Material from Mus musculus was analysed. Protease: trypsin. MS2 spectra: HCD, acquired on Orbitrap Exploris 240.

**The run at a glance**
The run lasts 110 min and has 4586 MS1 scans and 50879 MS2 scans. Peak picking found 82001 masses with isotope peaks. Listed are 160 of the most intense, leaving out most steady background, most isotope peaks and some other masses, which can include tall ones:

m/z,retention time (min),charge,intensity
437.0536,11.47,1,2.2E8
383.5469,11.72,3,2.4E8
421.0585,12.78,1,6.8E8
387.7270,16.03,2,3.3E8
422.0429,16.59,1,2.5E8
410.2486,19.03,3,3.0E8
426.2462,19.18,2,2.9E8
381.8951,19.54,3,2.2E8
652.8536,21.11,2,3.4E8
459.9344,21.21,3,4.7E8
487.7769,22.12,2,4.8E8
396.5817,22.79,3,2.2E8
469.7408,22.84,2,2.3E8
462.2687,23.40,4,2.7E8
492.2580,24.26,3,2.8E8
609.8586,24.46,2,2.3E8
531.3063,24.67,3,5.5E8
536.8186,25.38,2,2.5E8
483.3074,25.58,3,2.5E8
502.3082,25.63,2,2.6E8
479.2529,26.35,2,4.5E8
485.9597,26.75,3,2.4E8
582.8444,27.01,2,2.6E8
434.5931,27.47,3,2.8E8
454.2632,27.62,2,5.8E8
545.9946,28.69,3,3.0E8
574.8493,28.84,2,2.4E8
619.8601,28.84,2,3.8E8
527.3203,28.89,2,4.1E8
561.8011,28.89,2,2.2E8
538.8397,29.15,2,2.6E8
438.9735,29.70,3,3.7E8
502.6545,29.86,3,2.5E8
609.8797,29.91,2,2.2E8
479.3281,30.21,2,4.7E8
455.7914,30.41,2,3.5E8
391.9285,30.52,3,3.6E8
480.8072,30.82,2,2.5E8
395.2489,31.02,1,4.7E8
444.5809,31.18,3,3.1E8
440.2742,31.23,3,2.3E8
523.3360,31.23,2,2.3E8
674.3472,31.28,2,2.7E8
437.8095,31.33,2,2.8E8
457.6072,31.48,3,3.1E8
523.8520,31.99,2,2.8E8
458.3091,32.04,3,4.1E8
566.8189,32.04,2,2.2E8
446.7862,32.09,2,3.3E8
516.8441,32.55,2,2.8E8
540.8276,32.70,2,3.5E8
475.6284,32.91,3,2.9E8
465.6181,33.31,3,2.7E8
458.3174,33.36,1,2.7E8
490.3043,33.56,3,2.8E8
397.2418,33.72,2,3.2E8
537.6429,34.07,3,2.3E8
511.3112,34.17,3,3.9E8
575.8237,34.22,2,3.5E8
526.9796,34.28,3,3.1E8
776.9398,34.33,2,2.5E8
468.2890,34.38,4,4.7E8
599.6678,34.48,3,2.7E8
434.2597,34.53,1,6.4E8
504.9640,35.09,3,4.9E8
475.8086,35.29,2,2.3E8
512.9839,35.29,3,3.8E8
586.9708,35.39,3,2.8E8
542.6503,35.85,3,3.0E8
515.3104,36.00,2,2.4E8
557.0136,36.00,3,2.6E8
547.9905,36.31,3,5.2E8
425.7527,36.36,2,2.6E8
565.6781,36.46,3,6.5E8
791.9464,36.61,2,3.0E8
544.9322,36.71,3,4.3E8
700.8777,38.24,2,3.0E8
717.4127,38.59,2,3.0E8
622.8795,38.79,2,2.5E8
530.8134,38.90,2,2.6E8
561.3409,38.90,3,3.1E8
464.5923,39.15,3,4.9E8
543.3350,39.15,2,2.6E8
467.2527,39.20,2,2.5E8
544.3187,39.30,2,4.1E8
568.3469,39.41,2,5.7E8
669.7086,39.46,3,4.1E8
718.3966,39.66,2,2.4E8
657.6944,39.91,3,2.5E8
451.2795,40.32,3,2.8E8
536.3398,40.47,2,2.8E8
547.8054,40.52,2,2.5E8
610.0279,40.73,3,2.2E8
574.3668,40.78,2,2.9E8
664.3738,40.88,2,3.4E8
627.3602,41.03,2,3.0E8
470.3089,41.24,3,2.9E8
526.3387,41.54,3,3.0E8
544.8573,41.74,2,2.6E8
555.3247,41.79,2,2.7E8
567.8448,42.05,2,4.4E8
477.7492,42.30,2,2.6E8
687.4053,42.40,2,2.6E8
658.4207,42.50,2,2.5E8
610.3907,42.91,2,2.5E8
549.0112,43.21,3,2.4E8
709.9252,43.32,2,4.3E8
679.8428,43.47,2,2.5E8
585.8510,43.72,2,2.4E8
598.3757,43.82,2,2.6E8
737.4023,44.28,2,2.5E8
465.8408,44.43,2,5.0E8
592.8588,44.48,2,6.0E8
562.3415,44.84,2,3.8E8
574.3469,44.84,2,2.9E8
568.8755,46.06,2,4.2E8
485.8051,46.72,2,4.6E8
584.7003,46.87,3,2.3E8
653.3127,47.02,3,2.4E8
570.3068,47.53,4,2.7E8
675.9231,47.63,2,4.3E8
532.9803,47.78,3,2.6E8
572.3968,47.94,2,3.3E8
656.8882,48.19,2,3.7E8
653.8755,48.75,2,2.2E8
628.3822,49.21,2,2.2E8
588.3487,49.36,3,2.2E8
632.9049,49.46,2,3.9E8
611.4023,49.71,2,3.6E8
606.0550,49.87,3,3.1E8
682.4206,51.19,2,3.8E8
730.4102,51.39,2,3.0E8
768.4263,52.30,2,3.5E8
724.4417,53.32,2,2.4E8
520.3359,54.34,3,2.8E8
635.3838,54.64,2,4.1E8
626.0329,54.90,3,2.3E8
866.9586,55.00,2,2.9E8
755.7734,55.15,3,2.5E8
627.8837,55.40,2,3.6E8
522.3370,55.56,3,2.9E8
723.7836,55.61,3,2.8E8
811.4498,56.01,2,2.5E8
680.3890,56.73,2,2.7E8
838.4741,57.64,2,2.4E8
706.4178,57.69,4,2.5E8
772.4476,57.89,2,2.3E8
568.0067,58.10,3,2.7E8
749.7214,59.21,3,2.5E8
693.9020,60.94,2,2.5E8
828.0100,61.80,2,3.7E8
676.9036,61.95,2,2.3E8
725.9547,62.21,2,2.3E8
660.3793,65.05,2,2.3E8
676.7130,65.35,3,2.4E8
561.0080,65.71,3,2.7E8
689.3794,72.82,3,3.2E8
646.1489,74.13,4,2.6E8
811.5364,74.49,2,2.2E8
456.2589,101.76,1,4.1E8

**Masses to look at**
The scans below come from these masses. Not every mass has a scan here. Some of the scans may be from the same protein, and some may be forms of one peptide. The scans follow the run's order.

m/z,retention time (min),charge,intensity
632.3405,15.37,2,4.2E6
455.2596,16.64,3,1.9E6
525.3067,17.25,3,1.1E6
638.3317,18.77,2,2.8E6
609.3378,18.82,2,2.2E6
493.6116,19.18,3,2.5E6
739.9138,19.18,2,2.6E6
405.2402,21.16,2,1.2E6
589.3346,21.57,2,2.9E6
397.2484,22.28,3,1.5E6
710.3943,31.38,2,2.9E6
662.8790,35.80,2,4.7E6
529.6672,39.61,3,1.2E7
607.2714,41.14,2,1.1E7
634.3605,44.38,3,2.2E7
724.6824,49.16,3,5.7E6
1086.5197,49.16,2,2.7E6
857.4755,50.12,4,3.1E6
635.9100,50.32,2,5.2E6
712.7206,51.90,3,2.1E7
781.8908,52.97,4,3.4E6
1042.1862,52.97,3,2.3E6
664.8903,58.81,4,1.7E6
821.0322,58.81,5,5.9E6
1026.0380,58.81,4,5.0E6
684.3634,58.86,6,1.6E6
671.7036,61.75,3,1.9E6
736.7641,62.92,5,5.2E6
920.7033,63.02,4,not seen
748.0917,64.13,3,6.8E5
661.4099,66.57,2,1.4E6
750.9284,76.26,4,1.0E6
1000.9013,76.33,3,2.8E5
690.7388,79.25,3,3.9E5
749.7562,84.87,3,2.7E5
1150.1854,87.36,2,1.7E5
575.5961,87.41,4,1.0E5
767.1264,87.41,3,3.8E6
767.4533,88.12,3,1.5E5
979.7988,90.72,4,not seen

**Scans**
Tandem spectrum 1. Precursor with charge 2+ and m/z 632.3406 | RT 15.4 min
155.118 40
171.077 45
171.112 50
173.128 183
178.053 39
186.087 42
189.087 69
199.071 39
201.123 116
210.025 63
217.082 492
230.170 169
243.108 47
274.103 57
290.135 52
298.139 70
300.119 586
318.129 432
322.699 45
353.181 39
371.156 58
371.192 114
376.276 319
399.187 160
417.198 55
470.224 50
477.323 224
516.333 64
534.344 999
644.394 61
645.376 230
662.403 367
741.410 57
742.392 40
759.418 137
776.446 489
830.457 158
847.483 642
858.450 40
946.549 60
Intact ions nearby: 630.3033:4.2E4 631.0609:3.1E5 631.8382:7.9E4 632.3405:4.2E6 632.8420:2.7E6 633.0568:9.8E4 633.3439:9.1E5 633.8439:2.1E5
Peak identities: 376.276 y1, 477.323 y2, 534.344 y3, 662.403 y4, 776.446 y5, 847.483 y6, 946.549 y7, 217.082 b2, 318.129 b3, 417.198 b4, 516.333 y3-18, 644.394 y4-18, 645.376 y4-17, 759.418 y5-17, 830.457 y6-17, 199.071 b2-18, 300.119 b3-18, 399.187 b4-18, 470.224 b5-18, 189.087 a2, 290.135 a3, 171.112 int. VA, 173.128 int. TV-28, 186.087 int. AN, 201.123 int. TV, 243.108 int. NQ, 230.170 cleaved tag
Candidates:
- TDTVANQGTK[+229.1629]: 0.99

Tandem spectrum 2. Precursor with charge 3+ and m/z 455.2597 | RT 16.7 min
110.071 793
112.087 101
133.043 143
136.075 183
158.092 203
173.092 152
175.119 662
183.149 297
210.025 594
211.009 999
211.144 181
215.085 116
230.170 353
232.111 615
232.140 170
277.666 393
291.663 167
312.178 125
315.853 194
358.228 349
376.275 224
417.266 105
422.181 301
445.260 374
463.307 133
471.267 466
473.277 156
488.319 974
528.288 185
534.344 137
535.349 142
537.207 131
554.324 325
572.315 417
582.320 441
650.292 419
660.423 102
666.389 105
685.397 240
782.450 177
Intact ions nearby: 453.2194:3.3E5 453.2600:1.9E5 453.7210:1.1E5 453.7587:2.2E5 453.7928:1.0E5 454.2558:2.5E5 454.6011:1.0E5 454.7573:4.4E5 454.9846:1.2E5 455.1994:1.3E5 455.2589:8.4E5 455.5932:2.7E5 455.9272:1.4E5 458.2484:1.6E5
Peak identities: 175.119 y1, 471.267 y4, 572.315 y5, 685.397 y6, 782.450 y7, 358.228 b1, 445.260 b2, 582.320 b3, 291.663 b3^2, 158.092 y1-17, 417.266 a2, 554.324 a3, 110.071 imm H, 112.087 imm R-17, 230.170 cleaved tag
Candidates:
- [+229.1629]-QSHPLTPAQR: 0.99

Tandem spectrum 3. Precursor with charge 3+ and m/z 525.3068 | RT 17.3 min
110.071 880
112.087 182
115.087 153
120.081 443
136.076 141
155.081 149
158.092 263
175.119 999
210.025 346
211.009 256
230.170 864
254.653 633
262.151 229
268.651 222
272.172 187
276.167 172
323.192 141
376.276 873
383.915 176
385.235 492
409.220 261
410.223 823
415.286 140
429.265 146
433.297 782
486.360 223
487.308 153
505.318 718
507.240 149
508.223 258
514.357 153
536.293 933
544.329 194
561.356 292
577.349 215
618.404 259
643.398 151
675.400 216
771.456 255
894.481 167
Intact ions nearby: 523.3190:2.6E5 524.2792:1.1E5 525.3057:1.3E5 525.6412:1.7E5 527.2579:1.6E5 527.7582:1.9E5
Peak identities: 376.276 y1, 433.297 y2, 561.356 y3, 675.400 y4, 415.286 b2, 514.357 b3, 643.398 b4, 771.456 b6, 544.329 y3-17, 486.360 a3, 230.170 cleaved tag
Candidates:
- K[+229.1629]GVEGAQNQGK[+229.1629]: 0.95

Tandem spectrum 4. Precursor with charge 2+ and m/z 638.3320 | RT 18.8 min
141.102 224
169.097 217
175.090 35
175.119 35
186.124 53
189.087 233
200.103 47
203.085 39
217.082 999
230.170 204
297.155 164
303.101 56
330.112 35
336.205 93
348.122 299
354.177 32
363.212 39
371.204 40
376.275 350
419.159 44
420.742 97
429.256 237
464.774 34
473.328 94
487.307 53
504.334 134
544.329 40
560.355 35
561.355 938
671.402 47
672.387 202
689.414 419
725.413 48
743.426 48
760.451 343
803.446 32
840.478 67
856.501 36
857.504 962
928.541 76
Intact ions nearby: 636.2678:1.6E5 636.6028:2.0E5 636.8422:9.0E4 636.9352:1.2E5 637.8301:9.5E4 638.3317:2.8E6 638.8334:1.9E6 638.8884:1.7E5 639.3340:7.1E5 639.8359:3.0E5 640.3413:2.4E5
Peak identities: 376.275 y1, 504.334 y2, 561.355 y3, 689.414 y4, 760.451 y5, 857.504 y6, 429.256 y6^2, 928.541 y7, 464.774 y7^2, 217.082 b2, 348.122 b3, 419.159 b4, 487.307 y2-17, 544.329 y3-17, 671.402 y4-18, 672.387 y4-17, 743.426 y5-17, 840.478 y6-17, 420.742 y6-17^2, 330.112 b3-18, 189.087 a2, 141.102 int. AP-28, 169.097 int. AP, 175.090 int. MA-28, 200.103 int. AQ, 203.085 int. MA, 297.155 int. PAQ, 354.177 int. PAQG, 230.170 cleaved tag
Candidates:
- SEMAPAQGQK[+229.1629]: 0.99

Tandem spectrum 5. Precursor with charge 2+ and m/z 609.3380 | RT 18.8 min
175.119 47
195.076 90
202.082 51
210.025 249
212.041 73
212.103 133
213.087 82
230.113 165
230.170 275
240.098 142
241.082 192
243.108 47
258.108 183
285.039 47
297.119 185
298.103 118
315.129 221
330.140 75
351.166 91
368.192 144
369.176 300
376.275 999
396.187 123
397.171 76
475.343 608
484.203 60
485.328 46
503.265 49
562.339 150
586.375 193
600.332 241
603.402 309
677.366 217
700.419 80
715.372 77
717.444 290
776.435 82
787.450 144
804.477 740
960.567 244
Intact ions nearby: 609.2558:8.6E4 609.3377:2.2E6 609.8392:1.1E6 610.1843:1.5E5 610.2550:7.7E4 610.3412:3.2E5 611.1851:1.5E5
Peak identities: 376.275 y1, 475.343 y2, 603.402 y3, 717.444 y4, 804.477 y5, 960.567 y7, 258.108 b2, 315.129 b3, 586.375 y3-17, 700.419 y4-17, 787.450 y5-17, 240.098 b2-18, 241.082 b2-17, 297.119 b3-18, 298.103 b3-17, 396.187 b4-18, 397.171 b4-17, 484.203 b5-17, 230.113 a2, 600.332 prec-18^2, 202.082 int. SN, 243.108 int. NQ, 330.140 int. SNQ, 230.170 cleaved tag
Candidates:
- QEGVSNQVK[+229.1629]: 0.99

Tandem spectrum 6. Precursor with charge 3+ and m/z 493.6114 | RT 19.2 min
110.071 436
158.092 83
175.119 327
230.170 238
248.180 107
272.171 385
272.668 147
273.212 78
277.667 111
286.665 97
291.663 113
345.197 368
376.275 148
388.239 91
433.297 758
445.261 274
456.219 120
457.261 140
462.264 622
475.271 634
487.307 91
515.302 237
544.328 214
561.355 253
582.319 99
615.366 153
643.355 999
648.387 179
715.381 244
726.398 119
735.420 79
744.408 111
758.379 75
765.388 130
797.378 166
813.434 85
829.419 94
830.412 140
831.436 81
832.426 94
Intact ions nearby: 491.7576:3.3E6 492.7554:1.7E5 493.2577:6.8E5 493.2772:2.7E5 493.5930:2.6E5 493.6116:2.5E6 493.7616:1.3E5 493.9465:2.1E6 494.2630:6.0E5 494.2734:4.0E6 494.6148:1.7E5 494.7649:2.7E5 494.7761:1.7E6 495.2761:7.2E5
Peak identities: 376.275 y1, 433.297 y2, 561.355 y3, 648.387 y4, 735.420 y5, 388.239 b2, 475.271 b3, 643.355 b5, 744.408 b6, 831.436 b7, 544.328 y3-17, 272.668 y3-17^2, 457.261 b3-18, 726.398 b6-18, 813.434 b7-18, 273.212 a1, 615.366 a5, 230.170 cleaved tag
Candidates:
- [+229.1629]-ASSPATSSQGK[+229.1629]: 0.99

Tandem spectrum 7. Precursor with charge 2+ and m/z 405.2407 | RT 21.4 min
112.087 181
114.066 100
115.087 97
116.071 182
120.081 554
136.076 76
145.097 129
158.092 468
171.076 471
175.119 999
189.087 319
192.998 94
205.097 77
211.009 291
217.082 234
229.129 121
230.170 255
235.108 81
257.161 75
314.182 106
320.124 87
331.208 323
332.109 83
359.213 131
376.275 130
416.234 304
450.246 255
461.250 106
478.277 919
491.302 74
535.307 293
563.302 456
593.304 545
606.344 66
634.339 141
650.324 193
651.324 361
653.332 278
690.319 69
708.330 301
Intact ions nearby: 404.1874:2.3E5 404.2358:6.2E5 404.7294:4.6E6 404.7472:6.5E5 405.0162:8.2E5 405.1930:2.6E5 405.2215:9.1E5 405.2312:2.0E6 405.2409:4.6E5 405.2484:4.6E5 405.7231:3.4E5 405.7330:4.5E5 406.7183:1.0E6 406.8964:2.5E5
Peak identities: none made
Candidates: no confident match

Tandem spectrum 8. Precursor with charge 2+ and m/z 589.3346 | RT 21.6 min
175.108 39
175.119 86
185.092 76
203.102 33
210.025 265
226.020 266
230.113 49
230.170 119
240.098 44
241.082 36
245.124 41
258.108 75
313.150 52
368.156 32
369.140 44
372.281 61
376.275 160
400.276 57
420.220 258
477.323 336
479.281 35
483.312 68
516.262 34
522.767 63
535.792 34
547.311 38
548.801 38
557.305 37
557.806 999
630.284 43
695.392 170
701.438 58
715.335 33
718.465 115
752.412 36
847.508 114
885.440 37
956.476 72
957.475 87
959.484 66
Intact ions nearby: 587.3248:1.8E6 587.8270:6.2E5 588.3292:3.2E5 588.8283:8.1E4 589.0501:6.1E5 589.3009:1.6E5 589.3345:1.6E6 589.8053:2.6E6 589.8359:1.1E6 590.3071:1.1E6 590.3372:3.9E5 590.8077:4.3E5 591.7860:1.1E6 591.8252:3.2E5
Peak identities: 376.275 y1, 477.323 y2, 718.465 y4, 847.508 y5, 203.102 b2, 701.438 y4-17, 479.281 y6-18^2, 185.092 b2-18, 313.150 b3-18, 175.108 a2, 230.170 cleaved tag
Candidates:
- TTQEQLTK[+229.1629]: 0.99

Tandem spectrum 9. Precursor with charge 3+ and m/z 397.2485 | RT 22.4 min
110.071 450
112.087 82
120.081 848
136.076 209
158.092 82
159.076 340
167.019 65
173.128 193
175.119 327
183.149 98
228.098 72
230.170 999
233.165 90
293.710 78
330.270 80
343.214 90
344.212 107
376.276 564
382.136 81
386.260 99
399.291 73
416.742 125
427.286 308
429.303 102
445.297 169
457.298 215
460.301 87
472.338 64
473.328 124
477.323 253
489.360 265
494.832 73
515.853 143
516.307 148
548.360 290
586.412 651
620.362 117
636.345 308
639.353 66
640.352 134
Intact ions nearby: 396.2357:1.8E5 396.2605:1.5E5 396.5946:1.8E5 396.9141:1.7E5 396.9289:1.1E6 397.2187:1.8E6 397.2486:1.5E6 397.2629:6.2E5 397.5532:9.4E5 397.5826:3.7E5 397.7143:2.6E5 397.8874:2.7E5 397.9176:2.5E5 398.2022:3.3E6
Peak identities: 376.276 y1, 416.742 y6^2, 330.270 a1, 230.170 cleaved tag
Candidates:
- K[+229.1629]GEAAQK[+229.1629]: 0.30
- anything else: 0.70

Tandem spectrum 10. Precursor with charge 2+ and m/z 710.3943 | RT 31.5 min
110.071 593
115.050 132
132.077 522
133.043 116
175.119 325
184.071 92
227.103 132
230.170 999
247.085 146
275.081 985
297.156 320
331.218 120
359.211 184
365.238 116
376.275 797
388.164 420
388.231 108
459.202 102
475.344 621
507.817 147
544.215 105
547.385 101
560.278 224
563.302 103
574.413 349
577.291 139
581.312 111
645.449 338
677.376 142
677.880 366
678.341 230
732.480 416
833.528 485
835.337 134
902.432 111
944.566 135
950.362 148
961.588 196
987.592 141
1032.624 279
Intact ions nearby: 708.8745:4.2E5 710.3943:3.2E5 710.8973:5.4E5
Peak identities: 376.275 y1, 475.344 y2, 574.413 y3, 645.449 y4, 732.480 y5, 833.528 y6, 961.588 y7, 1032.624 y8, 275.081 b2, 388.164 b3, 459.202 b4, 944.566 y7-17, 247.085 a2, 133.043 imm C(cam), 230.170 cleaved tag
Candidates:
- NC[+57.0215]IAQTSAVVK[+229.1629]: 0.99

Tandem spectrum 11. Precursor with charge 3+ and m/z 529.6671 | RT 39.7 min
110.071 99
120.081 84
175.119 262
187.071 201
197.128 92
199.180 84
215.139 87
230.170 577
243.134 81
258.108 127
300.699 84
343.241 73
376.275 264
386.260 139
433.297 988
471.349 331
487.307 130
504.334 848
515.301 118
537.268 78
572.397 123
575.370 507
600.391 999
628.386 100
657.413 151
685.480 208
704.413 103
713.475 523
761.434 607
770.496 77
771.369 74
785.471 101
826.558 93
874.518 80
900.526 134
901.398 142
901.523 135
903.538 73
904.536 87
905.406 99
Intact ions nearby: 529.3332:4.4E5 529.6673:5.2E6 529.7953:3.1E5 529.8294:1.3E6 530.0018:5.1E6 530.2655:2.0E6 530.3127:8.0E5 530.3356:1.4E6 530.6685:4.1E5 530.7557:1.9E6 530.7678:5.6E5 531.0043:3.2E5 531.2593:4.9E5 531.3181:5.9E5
Peak identities: none made
Candidates: not identified

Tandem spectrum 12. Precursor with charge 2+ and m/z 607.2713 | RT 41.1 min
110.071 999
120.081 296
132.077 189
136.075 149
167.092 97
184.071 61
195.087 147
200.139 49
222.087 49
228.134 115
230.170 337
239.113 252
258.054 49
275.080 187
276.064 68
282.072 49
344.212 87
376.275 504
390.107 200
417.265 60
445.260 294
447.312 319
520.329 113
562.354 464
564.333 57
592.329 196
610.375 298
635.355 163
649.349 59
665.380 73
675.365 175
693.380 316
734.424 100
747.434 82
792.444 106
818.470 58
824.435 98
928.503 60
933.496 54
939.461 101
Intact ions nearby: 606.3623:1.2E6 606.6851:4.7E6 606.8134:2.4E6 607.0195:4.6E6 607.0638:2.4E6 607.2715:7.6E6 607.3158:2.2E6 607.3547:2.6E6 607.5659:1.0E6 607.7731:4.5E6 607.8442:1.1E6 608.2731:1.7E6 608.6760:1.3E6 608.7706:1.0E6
Peak identities: 376.275 y1, 562.354 y2, 824.435 y4, 939.461 y5, 275.080 b2, 390.107 b3, 258.054 b2-17, 230.170 cleaved tag
Candidates:
- NC[+57.0215]DMMWK[+229.1629]: 0.95

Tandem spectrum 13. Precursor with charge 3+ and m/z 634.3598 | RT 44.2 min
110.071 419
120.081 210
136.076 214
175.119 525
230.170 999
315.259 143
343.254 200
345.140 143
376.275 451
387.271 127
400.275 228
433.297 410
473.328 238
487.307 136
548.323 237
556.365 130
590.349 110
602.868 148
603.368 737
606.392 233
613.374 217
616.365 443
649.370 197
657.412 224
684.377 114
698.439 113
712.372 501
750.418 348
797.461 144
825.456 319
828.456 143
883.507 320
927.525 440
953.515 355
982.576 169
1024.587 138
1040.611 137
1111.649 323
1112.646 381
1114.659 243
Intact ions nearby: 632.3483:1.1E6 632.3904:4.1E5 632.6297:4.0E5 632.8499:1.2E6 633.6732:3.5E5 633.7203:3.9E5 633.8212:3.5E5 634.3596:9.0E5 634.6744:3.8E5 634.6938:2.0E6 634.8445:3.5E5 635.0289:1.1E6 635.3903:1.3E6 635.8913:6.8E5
Peak identities: 376.275 y1, 433.297 y2, 548.323 y3, 649.370 y4, 750.418 y5, 712.372 b7, 825.456 b8, 953.515 b9, 684.377 a7, 797.461 a8, 230.170 cleaved tag
Candidates:
- RPNSGSLIQVVTTDGK[+229.1629]: 0.99

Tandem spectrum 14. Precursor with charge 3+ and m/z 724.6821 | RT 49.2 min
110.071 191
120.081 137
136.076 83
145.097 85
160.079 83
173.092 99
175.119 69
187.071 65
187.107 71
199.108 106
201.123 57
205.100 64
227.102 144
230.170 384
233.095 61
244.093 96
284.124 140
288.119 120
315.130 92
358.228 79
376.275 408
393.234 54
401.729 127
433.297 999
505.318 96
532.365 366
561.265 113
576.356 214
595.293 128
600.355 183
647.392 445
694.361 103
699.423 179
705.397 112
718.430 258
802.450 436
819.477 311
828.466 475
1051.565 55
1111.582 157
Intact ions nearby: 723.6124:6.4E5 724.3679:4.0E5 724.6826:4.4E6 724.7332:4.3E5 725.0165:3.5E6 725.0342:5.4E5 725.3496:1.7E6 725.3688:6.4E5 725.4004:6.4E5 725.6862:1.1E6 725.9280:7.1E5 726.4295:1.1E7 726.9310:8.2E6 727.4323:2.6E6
Peak identities: 376.275 y1, 433.297 y2, 532.365 y3, 647.392 y4, 718.430 y5, 819.477 y6, 233.095 b2, 802.450 y6-17, 401.729 y6-17^2, 205.100 a2, 145.097 int. TA-28, 173.092 int. TA, 187.071 int. AD, 201.123 int. VT, 244.093 int. DQ, 288.119 int. TAD, 315.130 int. QAD, 120.081 imm F, 230.170 cleaved tag
Candidates:
- MTDSFTEQADQVTADVGK[+229.1629]: 0.90

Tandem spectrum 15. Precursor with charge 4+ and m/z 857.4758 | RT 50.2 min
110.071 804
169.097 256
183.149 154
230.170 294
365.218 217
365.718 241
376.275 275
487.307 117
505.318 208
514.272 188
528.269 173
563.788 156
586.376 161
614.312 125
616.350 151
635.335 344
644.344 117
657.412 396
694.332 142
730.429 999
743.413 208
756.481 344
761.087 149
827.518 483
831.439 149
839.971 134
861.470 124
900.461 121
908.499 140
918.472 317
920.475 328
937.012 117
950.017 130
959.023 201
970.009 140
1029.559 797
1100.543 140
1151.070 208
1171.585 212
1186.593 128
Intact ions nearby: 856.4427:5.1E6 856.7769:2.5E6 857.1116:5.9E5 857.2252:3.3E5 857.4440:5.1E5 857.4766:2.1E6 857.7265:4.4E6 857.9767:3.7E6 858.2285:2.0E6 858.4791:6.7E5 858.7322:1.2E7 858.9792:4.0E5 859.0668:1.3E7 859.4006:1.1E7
Peak identities: 376.275 y1, 505.318 y2, 730.429 y4, 365.718 y4^2, 861.470 y5, 1029.559 y7, 487.307 b3, 586.376 b4, 657.412 b5, 756.481 b6, 827.518 b7, 839.971 b16^2, 908.499 b17^2, 959.023 b18^2, 616.350 y3-17, 950.017 b18-18^2, 169.097 int. AP, 110.071 imm H, 230.170 cleaved tag
Candidates:
- [+229.1629]-VSAVAVAPTSVHSSVGHTPIATVPAMPQEK[+229.1629]: 0.90

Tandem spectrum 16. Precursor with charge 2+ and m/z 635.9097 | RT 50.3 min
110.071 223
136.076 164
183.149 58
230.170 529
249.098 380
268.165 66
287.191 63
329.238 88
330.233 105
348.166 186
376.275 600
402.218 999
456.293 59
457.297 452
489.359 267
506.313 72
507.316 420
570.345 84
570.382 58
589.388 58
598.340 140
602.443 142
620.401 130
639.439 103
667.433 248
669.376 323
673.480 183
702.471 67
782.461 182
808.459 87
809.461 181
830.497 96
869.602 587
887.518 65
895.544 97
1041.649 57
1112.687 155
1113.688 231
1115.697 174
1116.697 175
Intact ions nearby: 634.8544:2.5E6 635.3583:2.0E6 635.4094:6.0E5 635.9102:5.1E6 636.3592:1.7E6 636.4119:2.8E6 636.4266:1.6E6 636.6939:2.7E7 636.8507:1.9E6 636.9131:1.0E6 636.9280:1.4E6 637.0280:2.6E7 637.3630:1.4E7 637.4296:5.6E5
Peak identities: 376.275 y1, 489.359 y2, 602.443 y3, 673.480 y4, 869.602 y6, 287.191 b1, 402.218 b2, 598.340 b4, 669.376 b5, 782.461 b6, 895.544 b7, 570.345 a4, 268.165 int. PVA, 230.170 cleaved tag
Candidates:
- [+229.1629]-GDPVAILK[+229.1629]: 0.99
Probable co-eluting peptide: [+229.1629]-VQPIYGGTNEIMK[+229.1629] (3+), giving 457.297 b2, 507.316 y2, 620.401 y3, 667.433 b4, 830.497 b5, 887.518 b6

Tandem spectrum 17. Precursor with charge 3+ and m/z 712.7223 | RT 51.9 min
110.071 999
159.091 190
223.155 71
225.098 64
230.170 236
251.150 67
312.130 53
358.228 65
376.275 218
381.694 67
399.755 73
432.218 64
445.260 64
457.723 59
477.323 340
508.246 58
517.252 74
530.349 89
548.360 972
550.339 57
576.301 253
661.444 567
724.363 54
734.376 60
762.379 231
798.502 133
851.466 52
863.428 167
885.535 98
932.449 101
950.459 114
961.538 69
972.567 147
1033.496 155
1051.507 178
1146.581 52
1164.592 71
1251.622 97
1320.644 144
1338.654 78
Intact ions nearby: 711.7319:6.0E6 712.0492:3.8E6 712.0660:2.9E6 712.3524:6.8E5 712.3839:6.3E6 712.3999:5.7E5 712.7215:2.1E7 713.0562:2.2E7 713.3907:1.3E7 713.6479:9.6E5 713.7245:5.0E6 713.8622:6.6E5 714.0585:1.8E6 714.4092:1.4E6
Peak identities: 376.275 y1, 477.323 y2, 548.360 y3, 661.444 y4, 798.502 y5, 399.755 y5^2, 885.535 y6, 972.567 y7, 358.228 b1, 445.260 b2, 576.301 b3, 762.379 b4, 863.428 b5, 950.459 b6, 1051.507 b7, 1164.592 b8, 1251.622 b9, 1338.654 b10, 530.349 y3-18, 932.449 b6-18, 1033.496 b7-18, 1146.581 b8-18, 1320.644 b10-18, 223.155 int. HL-28, 225.098 int. SH, 251.150 int. HL, 312.130 int. SSH, 110.071 imm H, 159.091 imm W, 230.170 cleaved tag
Candidates:
- [+229.1629]-QSMWTSTISSHLATK[+229.1629]: 0.99

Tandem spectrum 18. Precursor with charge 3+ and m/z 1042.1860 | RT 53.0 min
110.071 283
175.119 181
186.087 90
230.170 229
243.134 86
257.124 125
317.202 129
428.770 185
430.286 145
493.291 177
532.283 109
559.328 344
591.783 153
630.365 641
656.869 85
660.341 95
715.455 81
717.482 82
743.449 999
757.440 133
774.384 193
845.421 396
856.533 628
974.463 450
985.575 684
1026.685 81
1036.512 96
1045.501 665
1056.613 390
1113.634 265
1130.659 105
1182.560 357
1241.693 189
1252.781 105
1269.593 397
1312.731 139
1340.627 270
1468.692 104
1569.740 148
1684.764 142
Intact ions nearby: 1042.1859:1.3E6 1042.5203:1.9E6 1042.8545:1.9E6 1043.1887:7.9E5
Peak identities: 175.119 y1, 532.283 y4, 660.341 y5, 774.384 y6, 845.421 y7, 974.463 y8, 1045.501 y9, 1182.560 y10, 591.783 y10^2, 1269.593 y11, 1340.627 y12, 1468.692 y13, 1569.740 y14, 1684.764 y15, 317.202 b1, 430.286 b2, 559.328 b3, 630.365 b4, 743.449 b5, 856.533 b6, 985.575 b7, 1056.613 b8, 1113.634 b9, 1241.693 b10, 1312.731 b11, 715.455 a5, 1036.512 prec-17^3, 186.087 int. GQ, 243.134 int. IE, 257.124 int. QQ, 110.071 imm H, 230.170 cleaved tag
Candidates:
- [+229.1629]-SIEALLEAGQAQDTQASHAEANQQQTR: 0.99

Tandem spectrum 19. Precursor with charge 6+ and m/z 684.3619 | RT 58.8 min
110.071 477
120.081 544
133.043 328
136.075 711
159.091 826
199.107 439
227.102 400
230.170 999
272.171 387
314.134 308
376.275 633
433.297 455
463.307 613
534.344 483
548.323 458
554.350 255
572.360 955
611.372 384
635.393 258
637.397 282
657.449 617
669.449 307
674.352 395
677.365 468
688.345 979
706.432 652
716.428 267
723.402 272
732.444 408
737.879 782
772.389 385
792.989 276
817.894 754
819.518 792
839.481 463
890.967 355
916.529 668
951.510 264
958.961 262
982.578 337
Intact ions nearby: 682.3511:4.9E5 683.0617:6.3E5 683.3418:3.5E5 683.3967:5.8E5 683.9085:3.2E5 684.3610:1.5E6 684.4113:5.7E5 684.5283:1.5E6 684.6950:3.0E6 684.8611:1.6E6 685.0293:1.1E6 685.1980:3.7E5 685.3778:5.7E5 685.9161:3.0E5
Peak identities: 376.275 y1, 463.307 y2, 534.344 y3, 635.393 y4, 732.444 y5, 916.529 y7, 637.397 y8^2, 792.989 y11^2, 723.402 b4, 951.510 b6, 688.345 b10^2, 737.879 b11^2, 817.894 b12^2, 958.961 b15^2, 199.107 int. TP, 227.102 int. PE, 314.134 int. PES, 669.449 int. PTIK[+229.1629], 110.071 imm H, 120.081 imm F, 133.043 imm C(cam), 159.091 imm W, 230.170 cleaved tag
Candidates:
- [+229.1629]-AFQFVETHGEVC[+57.0215]PANWTPESPTIK[+229.1629]PSPTASK[+229.1629]: 0.90

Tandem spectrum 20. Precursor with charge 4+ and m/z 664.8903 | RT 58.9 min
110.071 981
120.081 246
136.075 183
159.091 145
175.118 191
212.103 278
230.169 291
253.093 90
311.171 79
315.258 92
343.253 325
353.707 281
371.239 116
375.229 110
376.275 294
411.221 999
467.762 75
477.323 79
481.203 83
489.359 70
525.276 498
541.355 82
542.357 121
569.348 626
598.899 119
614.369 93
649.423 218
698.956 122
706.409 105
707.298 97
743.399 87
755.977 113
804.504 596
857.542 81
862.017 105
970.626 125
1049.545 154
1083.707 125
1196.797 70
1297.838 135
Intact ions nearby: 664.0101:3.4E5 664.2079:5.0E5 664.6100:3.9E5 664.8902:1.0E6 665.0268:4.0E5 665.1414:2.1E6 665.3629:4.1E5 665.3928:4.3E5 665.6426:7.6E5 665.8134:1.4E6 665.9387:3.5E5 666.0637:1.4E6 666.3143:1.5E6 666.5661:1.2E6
Peak identities: 175.118 y1, 371.239 y3, 857.542 y5, 970.626 y6, 1083.707 y7, 542.357 y7^2, 1196.797 y8, 598.899 y8^2, 1297.838 y9, 649.423 y9^2, 698.956 y10^2, 755.977 y11^2, 804.504 y12^2, 862.017 y13^2, 343.253 b1, 569.348 b3, 706.409 b4, 353.707 b4^2, 411.221 b5^2, 467.762 b6^2, 1049.545 b7, 525.276 b7^2, 315.258 a1, 541.355 a3, 212.103 int. PN, 253.093 int. HD, 311.171 int. PNV, 481.203 int. HDLD, 707.298 int. PEHDLD, 110.071 imm H, 230.169 cleaved tag
Candidates:
- [+229.1629]-IPEHDLDPNVTIILK[+229.1629]EPVR: 0.99

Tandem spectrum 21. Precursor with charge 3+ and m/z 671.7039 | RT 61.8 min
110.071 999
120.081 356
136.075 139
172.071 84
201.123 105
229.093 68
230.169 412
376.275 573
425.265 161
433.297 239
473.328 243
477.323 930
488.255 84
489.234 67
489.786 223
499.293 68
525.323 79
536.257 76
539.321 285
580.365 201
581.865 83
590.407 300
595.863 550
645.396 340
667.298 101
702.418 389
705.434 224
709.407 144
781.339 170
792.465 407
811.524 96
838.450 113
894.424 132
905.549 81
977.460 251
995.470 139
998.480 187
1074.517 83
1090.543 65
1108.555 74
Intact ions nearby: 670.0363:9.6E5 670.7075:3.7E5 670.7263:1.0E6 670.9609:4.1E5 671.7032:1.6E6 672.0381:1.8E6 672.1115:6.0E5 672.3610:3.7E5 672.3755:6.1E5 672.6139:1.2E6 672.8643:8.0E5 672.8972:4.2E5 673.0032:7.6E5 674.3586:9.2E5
Peak identities: 376.275 y1, 477.323 y2, 590.407 y3, 705.434 y4, 792.465 y5, 905.549 y6, 172.071 b2, 229.093 b3, 536.257 b6, 667.298 b7, 781.339 b8, 894.424 b9, 995.470 b10, 1108.555 b11, 977.460 b10-18, 489.234 b10-18^2, 1090.543 b11-18, 201.123 int. LS, 110.071 imm H, 230.169 cleaved tag
Candidates:
- NGGLGHMNITLLSDITK[+229.1629]: 0.99

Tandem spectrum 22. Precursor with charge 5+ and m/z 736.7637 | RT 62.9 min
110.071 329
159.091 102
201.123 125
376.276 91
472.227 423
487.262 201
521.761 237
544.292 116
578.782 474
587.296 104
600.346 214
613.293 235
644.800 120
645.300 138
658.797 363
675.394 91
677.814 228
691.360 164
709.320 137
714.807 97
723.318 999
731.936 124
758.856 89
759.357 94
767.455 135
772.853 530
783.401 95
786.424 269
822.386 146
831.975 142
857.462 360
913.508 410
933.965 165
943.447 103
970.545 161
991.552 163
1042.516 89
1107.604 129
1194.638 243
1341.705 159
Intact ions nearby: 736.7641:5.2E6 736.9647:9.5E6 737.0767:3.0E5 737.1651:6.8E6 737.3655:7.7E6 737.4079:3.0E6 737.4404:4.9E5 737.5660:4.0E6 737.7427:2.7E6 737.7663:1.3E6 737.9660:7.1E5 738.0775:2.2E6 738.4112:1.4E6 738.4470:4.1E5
Peak identities: 487.262 y4, 600.346 y5, 786.424 y6, 857.462 y7, 970.545 y8, 1107.604 y9, 1194.638 y10, 1341.705 y11, 783.401 y13^2, 933.965 y16^2, 544.292 b3, 691.360 b4, 943.447 b6, 472.227 b6^2, 1042.516 b7, 521.761 b7^2, 578.782 b8^2, 658.797 b9^2, 723.318 b10^2, 772.853 b11^2, 822.386 b12^2, 714.807 b10-17^2, 110.071 imm H, 159.091 imm W
Candidates:
- [+229.1629]-ANEFHDVNC[+57.0215]EVVAVSVDSHFSHLAWINTPR: 0.99

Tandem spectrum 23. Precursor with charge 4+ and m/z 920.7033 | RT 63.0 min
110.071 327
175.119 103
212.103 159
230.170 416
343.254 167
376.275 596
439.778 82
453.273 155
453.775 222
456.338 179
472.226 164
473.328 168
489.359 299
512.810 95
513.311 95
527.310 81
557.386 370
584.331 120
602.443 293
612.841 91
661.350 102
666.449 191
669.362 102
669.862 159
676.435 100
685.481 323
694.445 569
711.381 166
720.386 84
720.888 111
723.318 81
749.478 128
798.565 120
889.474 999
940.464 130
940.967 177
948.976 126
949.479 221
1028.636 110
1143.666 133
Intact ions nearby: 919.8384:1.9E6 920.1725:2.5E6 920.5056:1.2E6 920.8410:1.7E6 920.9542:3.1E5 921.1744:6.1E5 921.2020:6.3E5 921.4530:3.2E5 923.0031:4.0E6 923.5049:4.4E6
Peak identities: 175.119 y1, 472.226 b6^2, 723.318 b10^2, 110.071 imm H, 230.170 cleaved tag
Candidates:
- [+229.1629]-ANEFHDVNC[+57.0215]EVVAVSVDSHFSHLAWINTPR: 0.60
- anything else: 0.40
Probable co-eluting peptide: [+229.1629]-IITHPNFNGNTLDNDIM[+15.9949]LIK[+229.1629] (3+), giving 376.275 y1, 456.338 b2, 489.359 y2, 557.386 b3, 602.443 y3, 694.445 b4, 749.478 y4

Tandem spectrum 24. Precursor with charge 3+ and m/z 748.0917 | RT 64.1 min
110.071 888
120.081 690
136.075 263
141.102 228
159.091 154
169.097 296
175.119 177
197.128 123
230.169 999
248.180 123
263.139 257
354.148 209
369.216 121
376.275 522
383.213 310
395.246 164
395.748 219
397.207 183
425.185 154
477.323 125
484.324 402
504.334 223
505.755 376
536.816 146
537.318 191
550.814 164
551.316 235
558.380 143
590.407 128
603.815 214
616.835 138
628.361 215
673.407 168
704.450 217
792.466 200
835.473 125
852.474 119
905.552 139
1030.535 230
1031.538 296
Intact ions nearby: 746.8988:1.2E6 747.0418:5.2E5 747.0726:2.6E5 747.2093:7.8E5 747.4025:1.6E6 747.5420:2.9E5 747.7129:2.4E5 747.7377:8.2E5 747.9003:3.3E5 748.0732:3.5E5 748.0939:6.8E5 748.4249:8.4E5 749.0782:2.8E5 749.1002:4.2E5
Compared with scan 21, the neutral mass is about 229.16 Da heavier. Shared peaks include that scan's y1, y2, y3, y5 and y6.
Peak identities: 376.275 y1, 477.323 y2, 590.407 y3, 792.466 y5, 905.552 y6, 628.361 b5, 383.213 b6^2, 505.755 b8^2, 603.815 b10-18^2, 110.071 imm H, 230.169 cleaved tag
Candidates:
- [+229.1629]-NGGLGHMNITLLSDITK[+229.1629]: 0.99

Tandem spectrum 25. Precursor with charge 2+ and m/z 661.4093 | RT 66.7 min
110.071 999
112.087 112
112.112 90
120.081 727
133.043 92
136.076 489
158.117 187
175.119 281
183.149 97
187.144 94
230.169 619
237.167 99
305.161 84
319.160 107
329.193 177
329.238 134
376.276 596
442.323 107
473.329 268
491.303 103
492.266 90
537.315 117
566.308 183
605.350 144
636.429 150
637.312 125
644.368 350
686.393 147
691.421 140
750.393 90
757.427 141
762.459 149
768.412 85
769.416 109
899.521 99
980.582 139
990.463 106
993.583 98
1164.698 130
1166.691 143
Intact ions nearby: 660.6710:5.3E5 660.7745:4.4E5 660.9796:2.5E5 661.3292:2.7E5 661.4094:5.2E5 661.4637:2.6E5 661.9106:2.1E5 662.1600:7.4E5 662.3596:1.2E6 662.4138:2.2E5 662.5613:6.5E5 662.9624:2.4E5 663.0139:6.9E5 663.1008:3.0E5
Peak identities: 376.276 y1, 636.429 y3, 993.583 y6, 329.238 b1, 442.323 b2, 686.393 b4, 120.081 imm F, 230.169 cleaved tag
Candidates:
- [+229.1629]-VLEDFLK[+229.1629]: 0.95

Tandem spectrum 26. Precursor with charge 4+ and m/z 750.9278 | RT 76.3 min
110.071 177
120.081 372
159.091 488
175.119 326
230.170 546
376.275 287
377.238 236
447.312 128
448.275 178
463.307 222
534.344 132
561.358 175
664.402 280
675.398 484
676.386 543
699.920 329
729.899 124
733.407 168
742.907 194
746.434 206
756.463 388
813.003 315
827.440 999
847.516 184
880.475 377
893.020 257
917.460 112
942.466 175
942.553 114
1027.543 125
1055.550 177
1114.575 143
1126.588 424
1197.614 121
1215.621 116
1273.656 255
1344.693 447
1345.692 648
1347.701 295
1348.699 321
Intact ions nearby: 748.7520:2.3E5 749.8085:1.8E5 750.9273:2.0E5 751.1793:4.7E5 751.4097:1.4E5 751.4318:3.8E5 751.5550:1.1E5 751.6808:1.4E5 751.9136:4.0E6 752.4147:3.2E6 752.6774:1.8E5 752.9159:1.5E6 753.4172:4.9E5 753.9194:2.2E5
Peak identities: 376.275 y1, 447.312 y2, 561.358 y3, 675.398 y5, 746.434 y6, 664.402 b8^2, 699.920 b9^2, 756.463 b10^2, 813.003 b11^2, 893.020 b12^2, 942.553 b13^2, 159.091 imm W, 230.170 cleaved tag
Candidates:
- [+229.1629]-LLGDQK[+229.1629]VDAILC[+57.0215]VAGGWAGGNAK[+229.1629]: 0.99
Probable co-eluting peptide: [+229.1629]-FALDGFFSTIR (2+), giving 175.119 y1, 448.275 b2, 676.386 b4, 733.407 b5, 827.440 y7, 880.475 b6, 942.466 y8, 1027.543 b7, 1055.550 y9, 1114.575 b8, 1126.588 y10, 1215.621 b9

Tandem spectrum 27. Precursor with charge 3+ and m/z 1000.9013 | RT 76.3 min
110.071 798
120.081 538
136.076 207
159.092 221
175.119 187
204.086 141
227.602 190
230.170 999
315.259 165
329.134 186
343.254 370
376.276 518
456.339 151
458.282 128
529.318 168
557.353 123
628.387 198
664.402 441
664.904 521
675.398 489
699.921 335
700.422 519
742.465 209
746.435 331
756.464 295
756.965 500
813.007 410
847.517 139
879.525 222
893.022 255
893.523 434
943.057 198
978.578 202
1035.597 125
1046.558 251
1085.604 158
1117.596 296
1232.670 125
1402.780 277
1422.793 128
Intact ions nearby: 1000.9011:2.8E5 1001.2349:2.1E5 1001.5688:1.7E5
Same neutral mass as scan 26, at another charge and at about the same time. Recurring here: that scan's b8^2, b9^2, b10^2, b11^2, b12^2, y1, y5 and y6.
Peak identities: 376.276 y1, 675.398 y5, 746.435 y6, 1046.558 y9, 1117.596 y10, 343.254 b1, 456.339 b2, 628.387 b4, 557.353 b6^2, 664.402 b8^2, 699.921 b9^2, 756.464 b10^2, 813.007 b11^2, 893.022 b12^2, 315.259 a1, 700.422 int. DQK[+229.1629]V, 159.092 imm W, 230.170 cleaved tag, 664.904 b8^2 isotope, 756.965 b10^2 isotope, 893.523 b12^2 isotope
Candidates:
- [+229.1629]-LLGDQK[+229.1629]VDAILC[+57.0215]VAGGWAGGNAK[+229.1629]: 0.99

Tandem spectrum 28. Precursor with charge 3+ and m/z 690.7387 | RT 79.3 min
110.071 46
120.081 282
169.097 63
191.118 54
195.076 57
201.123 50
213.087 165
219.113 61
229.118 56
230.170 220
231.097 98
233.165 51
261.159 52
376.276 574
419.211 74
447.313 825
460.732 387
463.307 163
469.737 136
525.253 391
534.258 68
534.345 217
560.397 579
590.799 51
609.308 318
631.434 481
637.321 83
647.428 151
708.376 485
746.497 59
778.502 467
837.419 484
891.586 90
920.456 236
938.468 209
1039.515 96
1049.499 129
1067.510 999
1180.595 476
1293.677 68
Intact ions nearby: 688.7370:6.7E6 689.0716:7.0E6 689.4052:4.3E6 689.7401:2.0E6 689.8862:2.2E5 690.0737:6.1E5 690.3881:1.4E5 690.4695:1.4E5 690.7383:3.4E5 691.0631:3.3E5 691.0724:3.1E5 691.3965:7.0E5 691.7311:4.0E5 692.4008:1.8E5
Peak identities: 376.276 y1, 463.307 y2, 534.345 y3, 647.428 y4, 746.497 y5, 229.118 b2, 201.123 a2, 230.170 cleaved tag
Candidates:
- VEPAVSSIVNSIQVLASK[+229.1629]: 0.90

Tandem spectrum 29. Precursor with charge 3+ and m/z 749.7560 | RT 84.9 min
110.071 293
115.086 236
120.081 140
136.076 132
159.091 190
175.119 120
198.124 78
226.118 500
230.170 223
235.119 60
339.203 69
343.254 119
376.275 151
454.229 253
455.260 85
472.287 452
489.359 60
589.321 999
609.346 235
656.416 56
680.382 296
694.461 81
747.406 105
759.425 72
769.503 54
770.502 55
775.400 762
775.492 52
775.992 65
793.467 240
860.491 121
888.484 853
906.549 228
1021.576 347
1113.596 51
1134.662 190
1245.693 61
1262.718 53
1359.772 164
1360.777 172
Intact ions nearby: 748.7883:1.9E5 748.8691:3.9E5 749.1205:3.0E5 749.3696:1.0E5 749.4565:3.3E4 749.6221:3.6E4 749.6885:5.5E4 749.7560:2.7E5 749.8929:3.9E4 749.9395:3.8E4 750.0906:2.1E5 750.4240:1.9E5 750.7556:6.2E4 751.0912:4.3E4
Peak identities: 175.119 y1, 472.287 y4, 609.346 y5, 680.382 y6, 793.467 y7, 906.549 y8, 1021.576 y9, 1134.662 y10, 1262.718 y11, 1359.772 y12, 343.254 b1, 589.321 b3, 775.400 b4, 888.484 b5, 1113.596 b7, 455.260 y4-17, 1245.693 y11-17, 747.406 a4, 860.491 a5, 198.124 int. PQ-28, 226.118 int. PQ, 235.119 int. HP, 339.203 int. LPQ, 454.229 int. PQID, 110.071 imm H, 159.091 imm W, 230.170 cleaved tag, 1360.777 y12 isotope
Candidates:
- [+229.1629]-IMDWLPQIDLLAHPSIR: 0.99

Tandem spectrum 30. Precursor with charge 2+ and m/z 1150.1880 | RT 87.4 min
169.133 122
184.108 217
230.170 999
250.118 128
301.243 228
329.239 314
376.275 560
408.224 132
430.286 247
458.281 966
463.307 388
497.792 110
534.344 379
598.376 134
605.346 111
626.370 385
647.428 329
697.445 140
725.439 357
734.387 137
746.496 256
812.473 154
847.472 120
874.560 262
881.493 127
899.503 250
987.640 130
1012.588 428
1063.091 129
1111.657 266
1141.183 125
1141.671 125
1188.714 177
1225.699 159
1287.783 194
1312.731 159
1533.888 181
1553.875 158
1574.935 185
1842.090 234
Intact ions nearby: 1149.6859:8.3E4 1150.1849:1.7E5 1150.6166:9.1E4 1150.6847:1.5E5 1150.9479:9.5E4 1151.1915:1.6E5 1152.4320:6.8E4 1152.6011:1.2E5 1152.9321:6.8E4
Against scan 28, this peptide measures about 229.17 Da heavier. The peaks in common include scan 28's y1, y2, y3, y4 and y5. Shifted by that mass: scan 28's b2 to 458.281.
Peak identities: 376.275 y1, 463.307 y2, 534.344 y3, 647.428 y4, 746.496 y5, 874.560 y6, 987.640 y7, 1188.714 y9, 1287.783 y10, 1574.935 y13, 1842.090 y16, 329.239 b1, 458.281 b2, 626.370 b4, 725.439 b5, 812.473 b6, 899.503 b7, 1012.588 b8, 1111.657 b9, 1225.699 b10, 1312.731 b11, 1553.875 b13, 881.493 b7-18, 301.243 a1, 430.286 a2, 598.376 a4, 697.445 a5, 1141.183 prec-18^2, 1141.671 prec-17^2, 230.170 cleaved tag
Candidates:
- [+229.1629]-VEPAVSSIVNSIQVLASK[+229.1629]: 0.99

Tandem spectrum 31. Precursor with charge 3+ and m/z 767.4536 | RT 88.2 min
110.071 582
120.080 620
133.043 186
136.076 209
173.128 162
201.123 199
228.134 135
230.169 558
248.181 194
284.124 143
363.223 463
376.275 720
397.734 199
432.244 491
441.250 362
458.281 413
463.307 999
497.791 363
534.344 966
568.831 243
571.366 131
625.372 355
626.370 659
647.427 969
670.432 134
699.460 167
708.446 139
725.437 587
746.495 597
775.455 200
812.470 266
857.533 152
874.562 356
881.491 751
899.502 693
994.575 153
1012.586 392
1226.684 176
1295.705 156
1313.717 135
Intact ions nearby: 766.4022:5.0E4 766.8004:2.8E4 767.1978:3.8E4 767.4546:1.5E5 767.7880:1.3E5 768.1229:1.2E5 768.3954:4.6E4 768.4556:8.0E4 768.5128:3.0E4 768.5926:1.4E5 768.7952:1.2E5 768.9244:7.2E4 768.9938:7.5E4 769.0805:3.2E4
Relative to scan 30, the neutral mass is about 0.98 Da heavier. Shared peaks include that scan's b7, b8, y1, y2, y3, y4, y5 and y6. Moved by the same mass: that scan's b10 to 1226.684, b11 to 1313.717.
Peak identities: 376.275 y1, 463.307 y2, 534.344 y3, 647.427 y4, 746.495 y5, 874.562 y6, 458.281 b2, 626.370 b4, 725.437 b5, 812.470 b6, 899.502 b7, 1012.586 b8, 1226.684 b10, 1313.717 b11, 857.533 y6-17, 881.491 b7-18, 994.575 b8-18, 1295.705 b11-18, 173.128 int. SI-28, 201.123 int. SI, 228.134 int. QV, 230.169 cleaved tag
Candidates:
- [+229.1629]-VEPAVSSIVN[+0.9840]SIQVLASK[+229.1629]: 0.98

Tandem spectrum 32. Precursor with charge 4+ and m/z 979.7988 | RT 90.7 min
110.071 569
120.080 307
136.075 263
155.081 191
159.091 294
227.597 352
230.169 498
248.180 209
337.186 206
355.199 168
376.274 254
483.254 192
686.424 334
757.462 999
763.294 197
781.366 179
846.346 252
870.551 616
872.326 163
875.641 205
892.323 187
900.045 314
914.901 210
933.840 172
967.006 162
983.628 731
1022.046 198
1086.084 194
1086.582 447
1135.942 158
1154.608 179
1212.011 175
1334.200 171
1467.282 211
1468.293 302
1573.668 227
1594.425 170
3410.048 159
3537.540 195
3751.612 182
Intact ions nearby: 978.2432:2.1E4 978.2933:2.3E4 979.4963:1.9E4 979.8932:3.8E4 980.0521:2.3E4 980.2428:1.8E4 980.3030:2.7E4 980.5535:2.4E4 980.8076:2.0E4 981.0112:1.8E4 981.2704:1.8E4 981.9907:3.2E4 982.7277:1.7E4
Peak identities: 376.274 y1, 1022.046 y12^2, 1086.084 y13^2, 1154.608 y14^2, 1467.282 y21^2, 686.424 b4, 757.462 b5, 870.551 b6, 983.628 b7, 155.081 int. PG, 355.199 int. PGLS, 110.071 imm H, 120.080 imm F, 136.075 imm Y, 159.091 imm W, 230.169 cleaved tag, 1086.582 y13^2 isotope
Candidates:
- [+229.1629]-ETLLALLPGLSISAHQNYAEWLQEFK[+229.1629]EK[+229.1629]: 0.90

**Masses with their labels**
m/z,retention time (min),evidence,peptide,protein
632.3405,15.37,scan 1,TDTVANQGTK[+229.1629],Rrbp1
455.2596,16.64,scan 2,[+229.1629]-QSHPLTPAQR,Ugt3a1
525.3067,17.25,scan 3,K[+229.1629]GVEGAQNQGK[+229.1629],Rrbp1
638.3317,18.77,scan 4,SEMAPAQGQK[+229.1629],Rrbp1
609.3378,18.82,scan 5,QEGVSNQVK[+229.1629],Rrbp1
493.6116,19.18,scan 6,[+229.1629]-ASSPATSSQGK[+229.1629],Rrbp1
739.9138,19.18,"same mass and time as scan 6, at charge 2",[+229.1629]-ASSPATSSQGK[+229.1629],Rrbp1
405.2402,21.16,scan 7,unlabelled,-
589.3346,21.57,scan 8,TTQEQLTK[+229.1629],Rrbp1
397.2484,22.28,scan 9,K[+229.1629]GEAAQK[+229.1629] (only a guess),"Rrbp1, if the peptide is right"
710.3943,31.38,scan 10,NC[+57.0215]IAQTSAVVK[+229.1629],Mix23
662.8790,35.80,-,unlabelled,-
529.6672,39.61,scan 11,unlabelled,-
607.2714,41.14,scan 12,NC[+57.0215]DMMWK[+229.1629],Qdpr
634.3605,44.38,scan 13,RPNSGSLIQVVTTDGK[+229.1629],Qdpr
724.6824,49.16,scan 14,MTDSFTEQADQVTADVGK[+229.1629],Qdpr
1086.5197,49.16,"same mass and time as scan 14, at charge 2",MTDSFTEQADQVTADVGK[+229.1629],Qdpr
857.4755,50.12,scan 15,[+229.1629]-VSAVAVAPTSVHSSVGHTPIATVPAMPQEK[+229.1629],Rrbp1
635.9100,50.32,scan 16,[+229.1629]-GDPVAILK[+229.1629],Rrbp1
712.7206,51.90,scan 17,[+229.1629]-QSMWTSTISSHLATK[+229.1629],Qdpr
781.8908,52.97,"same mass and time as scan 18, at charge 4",[+229.1629]-SIEALLEAGQAQDTQASHAEANQQQTR,Rrbp1
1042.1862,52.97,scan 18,[+229.1629]-SIEALLEAGQAQDTQASHAEANQQQTR,Rrbp1
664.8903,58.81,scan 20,[+229.1629]-IPEHDLDPNVTIILK[+229.1629]EPVR,Rrbp1
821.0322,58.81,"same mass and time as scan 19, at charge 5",[+229.1629]-AFQFVETHGEVC[+57.0215]PANWTPESPTIK[+229.1629]PSPTASK[+229.1629],Prdx3
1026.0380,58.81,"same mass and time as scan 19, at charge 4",[+229.1629]-AFQFVETHGEVC[+57.0215]PANWTPESPTIK[+229.1629]PSPTASK[+229.1629],Prdx3
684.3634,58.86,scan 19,[+229.1629]-AFQFVETHGEVC[+57.0215]PANWTPESPTIK[+229.1629]PSPTASK[+229.1629],Prdx3
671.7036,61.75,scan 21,NGGLGHMNITLLSDITK[+229.1629],Prdx3
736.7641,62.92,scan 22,[+229.1629]-ANEFHDVNC[+57.0215]EVVAVSVDSHFSHLAWINTPR,Prdx3
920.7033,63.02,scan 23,[+229.1629]-ANEFHDVNC[+57.0215]EVVAVSVDSHFSHLAWINTPR (uncertain),"Prdx3, if the peptide is right"
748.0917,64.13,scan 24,[+229.1629]-NGGLGHMNITLLSDITK[+229.1629],Prdx3
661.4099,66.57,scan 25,[+229.1629]-VLEDFLK[+229.1629],Pfkfb1
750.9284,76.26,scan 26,[+229.1629]-LLGDQK[+229.1629]VDAILC[+57.0215]VAGGWAGGNAK[+229.1629],Qdpr
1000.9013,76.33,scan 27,[+229.1629]-LLGDQK[+229.1629]VDAILC[+57.0215]VAGGWAGGNAK[+229.1629],Qdpr
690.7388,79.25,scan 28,VEPAVSSIVNSIQVLASK[+229.1629],Rrbp1
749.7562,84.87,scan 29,[+229.1629]-IMDWLPQIDLLAHPSIR,Ugt3a1
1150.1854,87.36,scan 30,[+229.1629]-VEPAVSSIVNSIQVLASK[+229.1629],Rrbp1
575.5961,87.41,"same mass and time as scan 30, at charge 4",[+229.1629]-VEPAVSSIVNSIQVLASK[+229.1629],Rrbp1
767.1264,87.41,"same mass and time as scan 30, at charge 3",[+229.1629]-VEPAVSSIVNSIQVLASK[+229.1629],Rrbp1
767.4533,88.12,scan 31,[+229.1629]-VEPAVSSIVN[+0.9840]SIQVLASK[+229.1629],Rrbp1
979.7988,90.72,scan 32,[+229.1629]-ETLLALLPGLSISAHQNYAEWLQEFK[+229.1629]EK[+229.1629],Rrbp1

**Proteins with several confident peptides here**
- Scans 1, 3, 4, 5, 6, 8, 15, 16, 18, 20, 28, 30, 31 and 32: 12 peptides of Ribosome-binding protein 1 (Rrbp1, Q99PL5). These scans cover residues 83-131, 149-166, 189-199, 380-390, 743-761, 803-812, 895-902, 1162-1188, 1265-1292 and 1571-1578 of its 1605 residues. Scan 9 may belong here too.
- Scans 2 and 29: 2 peptides of UDP-glucuronosyltransferase 3A1 (Ugt3a1, Q3UP75). These scans cover residues 348-364 and 445-454 of its 523 residues.
- Scans 12, 13, 14, 17, 26 and 27: 5 peptides of Dihydropteridine reductase (Qdpr, Q8BVI4). These scans cover residues 53-93, 100-121 and 218-233 of its 241 residues.
- Scans 19, 21, 22 and 24: 3 peptides of Thioredoxin-dependent peroxide reductase, mitochondrial (Prdx3, P20108). These scans cover residues 120-149, 151-167 and 219-249 of its 257 residues. Scan 23 may belong here too.